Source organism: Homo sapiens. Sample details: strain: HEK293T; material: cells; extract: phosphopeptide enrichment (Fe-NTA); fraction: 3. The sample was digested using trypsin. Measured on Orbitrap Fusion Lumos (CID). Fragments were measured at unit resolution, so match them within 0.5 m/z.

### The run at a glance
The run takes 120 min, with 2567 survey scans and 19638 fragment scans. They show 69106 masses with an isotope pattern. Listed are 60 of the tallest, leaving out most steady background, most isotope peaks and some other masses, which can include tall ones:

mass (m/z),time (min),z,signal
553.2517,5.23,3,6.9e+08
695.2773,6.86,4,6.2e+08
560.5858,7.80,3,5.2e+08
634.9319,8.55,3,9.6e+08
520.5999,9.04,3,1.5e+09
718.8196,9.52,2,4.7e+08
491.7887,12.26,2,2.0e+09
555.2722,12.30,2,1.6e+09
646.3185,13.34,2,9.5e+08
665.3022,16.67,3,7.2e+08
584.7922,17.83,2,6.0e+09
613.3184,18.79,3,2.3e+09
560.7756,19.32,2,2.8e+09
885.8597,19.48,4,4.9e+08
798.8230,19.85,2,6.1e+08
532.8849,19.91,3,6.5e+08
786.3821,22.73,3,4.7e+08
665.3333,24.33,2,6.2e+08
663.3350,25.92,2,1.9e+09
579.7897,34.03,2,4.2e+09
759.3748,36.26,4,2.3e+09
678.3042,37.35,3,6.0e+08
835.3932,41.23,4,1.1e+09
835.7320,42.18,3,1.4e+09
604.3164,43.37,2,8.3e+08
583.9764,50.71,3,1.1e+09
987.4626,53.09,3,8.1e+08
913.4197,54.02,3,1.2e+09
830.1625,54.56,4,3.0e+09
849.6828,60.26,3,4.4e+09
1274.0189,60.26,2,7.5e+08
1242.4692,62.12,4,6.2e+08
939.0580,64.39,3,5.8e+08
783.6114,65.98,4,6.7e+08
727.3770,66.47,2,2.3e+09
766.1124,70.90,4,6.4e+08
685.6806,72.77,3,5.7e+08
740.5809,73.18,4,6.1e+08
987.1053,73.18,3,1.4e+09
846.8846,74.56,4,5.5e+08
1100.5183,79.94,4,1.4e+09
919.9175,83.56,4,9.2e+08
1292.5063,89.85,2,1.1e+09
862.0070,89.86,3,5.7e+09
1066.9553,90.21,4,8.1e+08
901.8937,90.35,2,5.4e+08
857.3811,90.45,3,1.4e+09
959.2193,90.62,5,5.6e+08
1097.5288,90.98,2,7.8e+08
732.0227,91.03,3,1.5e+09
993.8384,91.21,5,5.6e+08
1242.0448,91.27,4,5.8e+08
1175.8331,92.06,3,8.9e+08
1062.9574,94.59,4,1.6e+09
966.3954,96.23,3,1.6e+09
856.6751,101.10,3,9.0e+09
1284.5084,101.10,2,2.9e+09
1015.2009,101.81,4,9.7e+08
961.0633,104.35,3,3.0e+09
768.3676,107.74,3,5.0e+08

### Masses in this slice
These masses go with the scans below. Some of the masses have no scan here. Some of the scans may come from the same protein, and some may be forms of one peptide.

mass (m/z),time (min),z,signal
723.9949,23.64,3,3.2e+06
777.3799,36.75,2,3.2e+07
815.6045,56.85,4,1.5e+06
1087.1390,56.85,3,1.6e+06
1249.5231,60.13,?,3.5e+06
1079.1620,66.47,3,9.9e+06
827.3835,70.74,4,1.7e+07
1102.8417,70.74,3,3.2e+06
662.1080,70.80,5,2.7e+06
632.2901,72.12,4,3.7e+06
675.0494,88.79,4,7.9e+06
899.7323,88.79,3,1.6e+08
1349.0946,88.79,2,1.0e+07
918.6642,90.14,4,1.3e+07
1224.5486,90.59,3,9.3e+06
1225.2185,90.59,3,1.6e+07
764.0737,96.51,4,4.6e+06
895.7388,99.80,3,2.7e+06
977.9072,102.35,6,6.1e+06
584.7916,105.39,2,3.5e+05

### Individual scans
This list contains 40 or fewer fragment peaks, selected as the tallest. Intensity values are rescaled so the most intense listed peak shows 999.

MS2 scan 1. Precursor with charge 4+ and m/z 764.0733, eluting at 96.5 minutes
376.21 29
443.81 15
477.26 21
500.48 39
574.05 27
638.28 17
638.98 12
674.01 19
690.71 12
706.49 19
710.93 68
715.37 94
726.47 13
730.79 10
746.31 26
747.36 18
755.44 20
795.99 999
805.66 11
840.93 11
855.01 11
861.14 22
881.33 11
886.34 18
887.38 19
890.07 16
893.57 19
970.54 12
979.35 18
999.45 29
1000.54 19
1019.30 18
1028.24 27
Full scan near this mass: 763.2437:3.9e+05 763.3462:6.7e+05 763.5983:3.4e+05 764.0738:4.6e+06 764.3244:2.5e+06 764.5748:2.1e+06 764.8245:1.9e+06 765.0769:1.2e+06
Marked peaks:
- y1, 376.21
- y2, 477.26
- b7, 999.45
- b7 13C, 1000.54
Rank 1: [+229.1629]-LSLNNDIFEANS[+79.9663]DS[+79.9663]DQQS[+79.9663]ETK[+229.1629]
Match confidence: low, 55%
Competing matches: [+229.1629]-LSLNNDIFEANSDS[+79.9663]DQQS[+79.9663]ET[+79.9663]K[+229.1629], very low, 10%; [+229.1629]-LSLNNDIFEANS[+79.9663]DSDQQS[+79.9663]ET[+79.9663]K[+229.1629], very low, 10%; [+229.1629]-LSLNNDIFEANS[+79.9663]DS[+79.9663]DQQSET[+79.9663]K[+229.1629], very low, 5%; anything else, very low, 20%
Same sequence; the site is what is uncertain.

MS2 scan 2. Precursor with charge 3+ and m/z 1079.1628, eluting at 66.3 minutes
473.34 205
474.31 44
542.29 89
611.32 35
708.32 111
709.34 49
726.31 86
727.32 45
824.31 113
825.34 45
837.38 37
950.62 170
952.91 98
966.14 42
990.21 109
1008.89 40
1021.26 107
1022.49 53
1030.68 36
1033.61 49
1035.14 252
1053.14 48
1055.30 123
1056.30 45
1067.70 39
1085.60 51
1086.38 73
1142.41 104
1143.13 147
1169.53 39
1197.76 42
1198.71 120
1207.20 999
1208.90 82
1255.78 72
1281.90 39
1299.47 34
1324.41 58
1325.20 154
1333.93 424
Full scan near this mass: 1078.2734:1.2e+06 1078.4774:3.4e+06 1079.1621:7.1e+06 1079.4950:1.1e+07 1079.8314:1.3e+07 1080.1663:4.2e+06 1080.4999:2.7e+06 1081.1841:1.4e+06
Marked peaks:
- y2, 473.34
- y5, 824.31
- b8, 1055.30
- b15 2+, 952.91
- b16 2+, 1021.26
- b17 2+, 1085.60
- b18 2+, 1142.41
- y3-H3PO4, 542.29
- y5-H3PO4, 726.31
- y2 13C, 474.31
- y5 13C, 825.34
- b8 13C, 1056.30
Rank 1: [+229.1629]-TAHNSEADLEESFNEHELEPSS[+79.9663]PK[+229.1629]
Match confidence: high, 85%
Competing matches: [+229.1629]-TAHNSEADLEESFNEHELEPS[+79.9663]SPK[+229.1629], very low, 5%
Same sequence; the site is what is uncertain.

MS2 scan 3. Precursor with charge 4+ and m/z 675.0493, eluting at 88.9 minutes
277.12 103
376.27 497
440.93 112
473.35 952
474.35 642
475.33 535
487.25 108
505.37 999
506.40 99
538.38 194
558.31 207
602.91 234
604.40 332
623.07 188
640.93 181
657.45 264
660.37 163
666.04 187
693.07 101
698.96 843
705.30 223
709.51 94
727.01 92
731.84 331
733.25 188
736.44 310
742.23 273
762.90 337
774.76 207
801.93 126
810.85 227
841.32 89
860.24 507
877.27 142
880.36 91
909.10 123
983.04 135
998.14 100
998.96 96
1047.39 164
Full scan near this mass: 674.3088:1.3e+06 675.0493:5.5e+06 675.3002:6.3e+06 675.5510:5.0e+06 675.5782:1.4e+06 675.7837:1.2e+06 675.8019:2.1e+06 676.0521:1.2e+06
Marked peaks:
- y1, 376.27
- y2, 505.37
- y3, 604.40
- y5, 880.36
- y5 2+, 440.93
- y9 2+, 640.93
- y11 2+, 762.90
- b3, 487.25
- b4, 558.31
- b5, 705.30
- b11 2+, 709.51
- b16 2+, 983.04
- b17 2+, 1047.39
- b10-H3PO4 2+, 602.91
- b11-H3PO4 2+, 660.37
- b14-H3PO4 2+, 810.85
- b14 2+ or b15-H3PO4 2+, 860.24
- y2 13C, 506.40
Rank 1: [+229.1629]-GAEAFGDS[+79.9663]EEDGEDVFEVEK[+229.1629]
Match confidence: very high, 99%
Competing matches: none in contention

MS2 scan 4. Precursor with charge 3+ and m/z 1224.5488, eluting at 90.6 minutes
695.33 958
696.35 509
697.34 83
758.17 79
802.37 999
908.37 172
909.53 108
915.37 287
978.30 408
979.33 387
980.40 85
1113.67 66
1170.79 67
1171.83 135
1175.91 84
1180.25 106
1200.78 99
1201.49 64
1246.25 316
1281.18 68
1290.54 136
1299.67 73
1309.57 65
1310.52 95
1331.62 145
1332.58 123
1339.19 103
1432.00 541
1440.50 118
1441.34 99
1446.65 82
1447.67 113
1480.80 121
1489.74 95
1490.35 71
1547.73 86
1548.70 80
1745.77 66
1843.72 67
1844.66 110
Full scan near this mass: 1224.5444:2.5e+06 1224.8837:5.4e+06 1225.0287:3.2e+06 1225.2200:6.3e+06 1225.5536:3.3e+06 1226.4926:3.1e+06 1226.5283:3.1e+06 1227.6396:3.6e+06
Marked peaks:
- y7, 695.33
- y10, 978.30
- y13, 1309.57
- y16 2+, 802.37
- y18 2+, 915.37
- y21 2+, 1113.67
- y22 2+, 1170.79
- b5, 758.17
- b10, 1331.62
- b11, 1446.65
- b12, 1547.73
- b14, 1843.72
- b9-NH3, 1201.49
- b14-H3PO4, 1745.77
- b25-H3PO4 2+, 1440.50
- y7 13C, 696.35
- b10 13C, 1332.58
- b12 13C, 1548.70
Rank 1: [+229.1629]-DPDSNPYSLLDTS[+79.9663]EPEPPVDSEPGEPPPASAR
Match confidence: moderate, 70%
Competing matches: [+229.1629]-DPDSNPYSLLDT[+79.9663]SEPEPPVDSEPGEPPPASAR, very low, 15%
Same sequence; the site is what is uncertain.

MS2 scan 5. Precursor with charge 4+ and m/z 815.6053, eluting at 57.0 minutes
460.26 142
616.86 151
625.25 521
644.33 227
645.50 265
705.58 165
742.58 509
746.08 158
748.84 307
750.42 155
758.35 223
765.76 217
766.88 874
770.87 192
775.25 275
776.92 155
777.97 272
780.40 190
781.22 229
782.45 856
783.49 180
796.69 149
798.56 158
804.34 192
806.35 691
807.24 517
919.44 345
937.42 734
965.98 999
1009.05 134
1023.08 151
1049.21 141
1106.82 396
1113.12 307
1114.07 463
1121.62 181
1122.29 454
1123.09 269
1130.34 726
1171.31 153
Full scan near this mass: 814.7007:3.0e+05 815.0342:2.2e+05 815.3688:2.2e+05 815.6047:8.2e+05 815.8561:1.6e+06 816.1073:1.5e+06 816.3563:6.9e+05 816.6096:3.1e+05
Marked peaks:
- y13 2+, 765.76
- y16 2+, 937.42
- y16 3+, 625.25
- y17 3+, 644.33
- y18 2+, 1023.08
- y19 2+, 1106.82
- y20 2+, 1171.31
- y20 3+, 781.22
- b6, 806.35
- b7, 919.44
- b19 2+ or y20-H3PO4 2+, 1122.29
Rank 1: [+229.1629]-TVM[+15.9949]DGGLES[+79.9663]DGPNMTENGLEDESRPQR
Match confidence: high, 90%
Competing matches: none in contention

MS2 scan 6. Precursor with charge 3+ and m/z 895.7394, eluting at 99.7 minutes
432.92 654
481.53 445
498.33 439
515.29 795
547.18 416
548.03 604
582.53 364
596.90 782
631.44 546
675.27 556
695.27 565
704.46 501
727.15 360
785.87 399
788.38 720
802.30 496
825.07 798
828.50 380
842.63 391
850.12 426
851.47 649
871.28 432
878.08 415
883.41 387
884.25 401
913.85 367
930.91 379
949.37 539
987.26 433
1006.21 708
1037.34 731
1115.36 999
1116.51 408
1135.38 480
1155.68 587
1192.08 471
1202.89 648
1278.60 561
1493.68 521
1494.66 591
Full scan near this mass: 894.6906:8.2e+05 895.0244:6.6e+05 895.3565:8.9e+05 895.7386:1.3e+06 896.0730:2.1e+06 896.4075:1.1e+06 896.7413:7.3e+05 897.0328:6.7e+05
Marked peaks:
- y5, 675.27
- y6, 788.38
- y10, 1278.60
- y12, 1493.68
- y15 2+, 930.91
- y17 2+, 1037.34
- b7 2+, 547.18
- b8 2+, 596.90
- b10 2+, 704.46
- b11 2+, 785.87
- b12 2+, 850.12
- b13 2+, 913.85
- b14 2+, 949.37
- b15 2+, 1006.21
- b17 2+, 1135.38
- b7-H3PO4 2+, 498.33
- y12 13C, 1494.66
Rank 1: [+229.1629]-SES[+79.9663]PDHMVSQYQQALEEIER
Match confidence: moderate, 75%
Competing matches: [+229.1629]-S[+79.9663]ESPDHMVSQYQQALEEIER, very low, 25%
Same sequence; the site is what is uncertain.

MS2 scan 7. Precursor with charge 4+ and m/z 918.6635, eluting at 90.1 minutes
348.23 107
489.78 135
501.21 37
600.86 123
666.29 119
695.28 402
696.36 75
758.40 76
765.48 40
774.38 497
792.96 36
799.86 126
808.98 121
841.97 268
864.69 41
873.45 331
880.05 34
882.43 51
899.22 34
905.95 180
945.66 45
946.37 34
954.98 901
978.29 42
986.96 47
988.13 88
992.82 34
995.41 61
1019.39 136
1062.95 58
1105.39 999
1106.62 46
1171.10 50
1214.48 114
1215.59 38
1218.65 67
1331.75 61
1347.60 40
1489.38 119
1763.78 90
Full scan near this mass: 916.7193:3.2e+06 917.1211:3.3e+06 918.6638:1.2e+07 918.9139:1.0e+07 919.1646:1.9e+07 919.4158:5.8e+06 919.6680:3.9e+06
Marked peaks:
- y5, 501.21
- y7, 695.28
- y7 2+, 348.23
- y10, 978.29
- y10 2+, 489.78
- y16 2+, 841.97
- y18 2+, 954.98
- y19 2+, 1019.39
- y20 2+, 1062.95
- y22 2+, 1171.10
- b5, 758.40
- b8, 1105.39
- b9, 1218.65
- b10, 1331.75
- b10 2+, 666.29
- b12 2+, 774.38
- b14, 1763.78
- b14 2+, 882.43
- b16 2+, 995.41
- b25 2+, 1489.38
- y16-H3PO4 2+, 792.96
- y18-H3PO4 2+, 905.95
- y7 13C, 696.36
Rank 1: [+229.1629]-DPDSNPYSLLDTSEPEPPVDS[+79.9663]EPGEPPPASAR
Match confidence: high, 90%
Competing matches: none in contention

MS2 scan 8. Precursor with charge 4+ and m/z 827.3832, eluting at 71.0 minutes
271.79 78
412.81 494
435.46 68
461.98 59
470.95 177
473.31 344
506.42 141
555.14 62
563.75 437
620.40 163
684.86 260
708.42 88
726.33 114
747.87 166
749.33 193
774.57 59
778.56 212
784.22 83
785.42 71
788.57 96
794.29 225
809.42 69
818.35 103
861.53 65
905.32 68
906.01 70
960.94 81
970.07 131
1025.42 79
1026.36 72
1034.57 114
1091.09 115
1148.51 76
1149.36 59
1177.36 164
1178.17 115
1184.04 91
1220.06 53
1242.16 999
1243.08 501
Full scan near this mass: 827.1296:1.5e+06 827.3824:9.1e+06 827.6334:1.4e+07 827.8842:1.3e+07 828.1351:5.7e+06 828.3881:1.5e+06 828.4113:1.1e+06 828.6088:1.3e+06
Marked peaks:
- y2, 473.31
- y5 2+, 412.81
- y11 2+, 788.57
- y13 2+, 905.32
- y14 2+, 970.07
- y15 2+, 1034.57
- y16 2+, 1091.09
- y17 2+, 1148.51
- y18 2+, 1184.04
- b6 2+, 435.46
- b7 2+, 470.95
- b8 2+, 506.42
- b9 2+, 563.75
- b10 2+, 620.40
- b11 2+, 684.86
- b12 2+, 749.33
- b18 3+, 747.87
- b20 2+, 1242.16
- y3-H3PO4 2+, 271.79
- y5-H3PO4, 726.33
- y14-H2O 2+, 960.94
- y15-H2O 2+, 1025.42
Rank 1: [+229.1629]-TAHNSEAADLEESFNEHELEPSS[+79.9663]PK[+229.1629]
Match confidence: high, 90%
Competing matches: [+229.1629]-TAHNSEAADLEESFNEHELEPS[+79.9663]SPK[+229.1629], very low, 5%
Same sequence; the site is what is uncertain.

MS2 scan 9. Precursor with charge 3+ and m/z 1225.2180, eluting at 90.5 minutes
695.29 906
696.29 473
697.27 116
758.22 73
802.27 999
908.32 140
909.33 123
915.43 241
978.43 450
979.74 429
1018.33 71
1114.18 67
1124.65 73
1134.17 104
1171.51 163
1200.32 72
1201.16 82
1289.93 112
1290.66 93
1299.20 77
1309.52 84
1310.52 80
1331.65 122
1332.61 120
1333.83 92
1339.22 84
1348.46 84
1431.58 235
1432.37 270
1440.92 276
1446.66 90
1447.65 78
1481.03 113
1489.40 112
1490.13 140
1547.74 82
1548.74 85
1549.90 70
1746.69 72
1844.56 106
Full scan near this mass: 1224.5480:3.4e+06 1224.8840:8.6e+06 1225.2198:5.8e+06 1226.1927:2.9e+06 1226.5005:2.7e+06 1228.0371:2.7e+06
Marked peaks:
- y7, 695.29
- y10, 978.43
- y13, 1309.52
- y16 2+, 802.27
- y18 2+, 915.43
- y19 2+, 979.74
- b5, 758.22
- b7, 1018.33
- b10, 1331.65
- b11, 1446.66
- b12, 1547.74
- b25 2+, 1489.40
- y7 13C, 696.29
- y13 13C, 1310.52
- b10 13C, 1332.61
- b11 13C, 1447.65
- b12 13C, 1548.74
Rank 1: [+229.1629]-DPDSNPYSLLDTS[+79.9663]EPEPPVDSEPGEPPPASAR with an M+2 precursor
Match confidence: moderate, 75%
Competing matches: [+229.1629]-DPDSNPYSLLDT[+79.9663]SEPEPPVDSEPGEPPPASAR with an M+2 precursor, very low, 10%; anything else, very low, 15%
Same sequence; the site is what is uncertain.

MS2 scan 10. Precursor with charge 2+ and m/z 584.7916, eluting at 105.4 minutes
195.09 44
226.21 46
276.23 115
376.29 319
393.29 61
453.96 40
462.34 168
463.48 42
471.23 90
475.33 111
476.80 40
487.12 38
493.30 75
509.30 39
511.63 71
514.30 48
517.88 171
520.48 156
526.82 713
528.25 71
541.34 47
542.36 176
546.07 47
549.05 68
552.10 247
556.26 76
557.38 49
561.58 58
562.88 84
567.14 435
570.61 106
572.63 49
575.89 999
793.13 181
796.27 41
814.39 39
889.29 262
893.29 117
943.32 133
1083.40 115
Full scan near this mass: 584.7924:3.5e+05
Marked peaks: none made
Rank 1: no reliable match

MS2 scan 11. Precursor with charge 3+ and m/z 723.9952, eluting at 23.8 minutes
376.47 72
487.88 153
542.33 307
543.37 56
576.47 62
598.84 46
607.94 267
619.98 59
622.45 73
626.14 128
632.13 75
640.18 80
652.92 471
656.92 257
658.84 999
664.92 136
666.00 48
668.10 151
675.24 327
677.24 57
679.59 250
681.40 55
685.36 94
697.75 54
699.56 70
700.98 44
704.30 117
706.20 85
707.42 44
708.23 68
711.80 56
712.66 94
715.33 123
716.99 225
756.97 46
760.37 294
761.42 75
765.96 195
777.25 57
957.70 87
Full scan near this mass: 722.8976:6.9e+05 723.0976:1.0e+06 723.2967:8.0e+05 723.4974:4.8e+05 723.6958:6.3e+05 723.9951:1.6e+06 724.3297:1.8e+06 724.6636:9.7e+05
Marked peaks:
- y5, 760.37
- y12 2+, 765.96
- b3, 640.18
- b10 2+, 706.20
- y10-H3PO4 2+, 619.98
- b3-H3PO4, 542.33
- b7-H3PO4 2+, 487.88
- b10-H3PO4 2+, 656.92
- y12-H3PO4 2+ or y11 2+, 716.99
- b3-H3PO4 13C, 543.37
- y5 13C, 761.42
Rank 1: [+229.1629]-RSS[+79.9663]PPS[+79.9663]AGNS[+79.9663]PSSLK[+229.1629]
Match confidence: moderate, 65%
Competing matches: [+229.1629]-RS[+79.9663]SPPS[+79.9663]AGNS[+79.9663]PSSLK[+229.1629], very low, 15%; [+229.1629]-RS[+79.9663]S[+79.9663]PPSAGNS[+79.9663]PSSLK[+229.1629], very low, 5%; anything else, very low, 15%
Same sequence; the site is what is uncertain.

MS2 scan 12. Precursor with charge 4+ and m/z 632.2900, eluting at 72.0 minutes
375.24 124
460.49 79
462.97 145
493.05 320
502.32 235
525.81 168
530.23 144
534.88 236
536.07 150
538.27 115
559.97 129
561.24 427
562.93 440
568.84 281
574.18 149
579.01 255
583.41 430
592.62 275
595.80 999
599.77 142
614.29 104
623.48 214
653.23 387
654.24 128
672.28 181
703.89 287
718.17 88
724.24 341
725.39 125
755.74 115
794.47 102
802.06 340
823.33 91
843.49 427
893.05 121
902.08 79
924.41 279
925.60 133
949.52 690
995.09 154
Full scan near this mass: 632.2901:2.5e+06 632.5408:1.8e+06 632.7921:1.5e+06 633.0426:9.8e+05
Marked peaks:
- y3, 375.24
- y4, 538.27
- y5, 653.23
- y6, 724.24
- y7, 823.33
- y8, 924.41
- y10 2+, 561.24
- b10 2+, 703.89
- b12 2+, 802.06
- b14 2+, 902.08
- b16 2+, 995.09
- b13-H2O 2+, 843.49
- b14-H2O 2+, 893.05
- y5 13C, 654.24
- y6 13C, 725.39
- y8 13C, 925.60
Rank 1: [+229.1629]-TDGS[+79.9663]IS[+79.9663]GDRQPVTVADYISR
Match confidence: low, 40%
Competing matches: [+229.1629]-T[+79.9663]DGSIS[+79.9663]GDRQPVTVADYISR, very low, 20%; [+229.1629]-T[+79.9663]DGS[+79.9663]ISGDRQPVTVADYISR, very low, 15%; [+229.1629]-TDGS[+79.9663]ISGDRQPVT[+79.9663]VADYISR, very low, 5%; anything else, very low, 20%
Same sequence; the site is what is uncertain.

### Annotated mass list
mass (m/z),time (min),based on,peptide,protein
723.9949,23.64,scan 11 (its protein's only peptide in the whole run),[+229.1629]-RSS[+79.9663]PPS[+79.9663]AGNS[+79.9663]PSSLK[+229.1629] (site uncertain),KLF3 (rests on one peptide)
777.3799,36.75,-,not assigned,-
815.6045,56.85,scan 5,[+229.1629]-TVM[+15.9949]DGGLES[+79.9663]DGPNMTENGLEDESRPQR,FXR2
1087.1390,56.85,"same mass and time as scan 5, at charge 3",[+229.1629]-TVM[+15.9949]DGGLES[+79.9663]DGPNMTENGLEDESRPQR,FXR2
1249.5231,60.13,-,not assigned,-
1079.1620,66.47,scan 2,[+229.1629]-TAHNSEADLEESFNEHELEPSS[+79.9663]PK[+229.1629] (site uncertain),PHF6
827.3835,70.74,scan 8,[+229.1629]-TAHNSEAADLEESFNEHELEPSS[+79.9663]PK[+229.1629] (site uncertain),a variant or close relative of PHF6
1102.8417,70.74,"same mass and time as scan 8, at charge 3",[+229.1629]-TAHNSEAADLEESFNEHELEPSS[+79.9663]PK[+229.1629] (site uncertain),a variant or close relative of PHF6
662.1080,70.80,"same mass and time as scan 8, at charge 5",[+229.1629]-TAHNSEAADLEESFNEHELEPSS[+79.9663]PK[+229.1629] (site uncertain),a variant or close relative of PHF6
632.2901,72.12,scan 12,[+229.1629]-TDGS[+79.9663]IS[+79.9663]GDRQPVTVADYISR (site uncertain),FXR2
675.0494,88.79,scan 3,[+229.1629]-GAEAFGDS[+79.9663]EEDGEDVFEVEK[+229.1629],MPHOSPH8
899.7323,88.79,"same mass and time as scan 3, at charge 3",[+229.1629]-GAEAFGDS[+79.9663]EEDGEDVFEVEK[+229.1629],MPHOSPH8
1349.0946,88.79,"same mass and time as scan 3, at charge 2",[+229.1629]-GAEAFGDS[+79.9663]EEDGEDVFEVEK[+229.1629],MPHOSPH8
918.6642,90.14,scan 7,[+229.1629]-DPDSNPYSLLDTSEPEPPVDS[+79.9663]EPGEPPPASAR,FXR2
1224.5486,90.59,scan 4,[+229.1629]-DPDSNPYSLLDTS[+79.9663]EPEPPVDSEPGEPPPASAR (site uncertain),FXR2
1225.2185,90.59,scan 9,[+229.1629]-DPDSNPYSLLDTS[+79.9663]EPEPPVDSEPGEPPPASAR with an M+2 precursor (site uncertain),FXR2
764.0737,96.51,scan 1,[+229.1629]-LSLNNDIFEANS[+79.9663]DS[+79.9663]DQQS[+79.9663]ETK[+229.1629] (uncertain),"MPHOSPH8, if the peptide is right"
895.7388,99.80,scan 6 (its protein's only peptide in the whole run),[+229.1629]-SES[+79.9663]PDHMVSQYQQALEEIER (site uncertain),MORC3 (rests on one peptide)
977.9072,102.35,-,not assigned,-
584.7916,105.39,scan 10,not assigned,-

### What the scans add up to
- Scans 2 and 8: 2 peptides of PHD finger protein 6 (PHF6, Q8IWS0) or of its close relatives.
- Scans 4, 5, 7, 9 and 12: 3 peptides of RNA-binding protein FXR2 (FXR2, P51116). These scans cover residues 513-544, 558-584 and 598-617 of its 673 residues.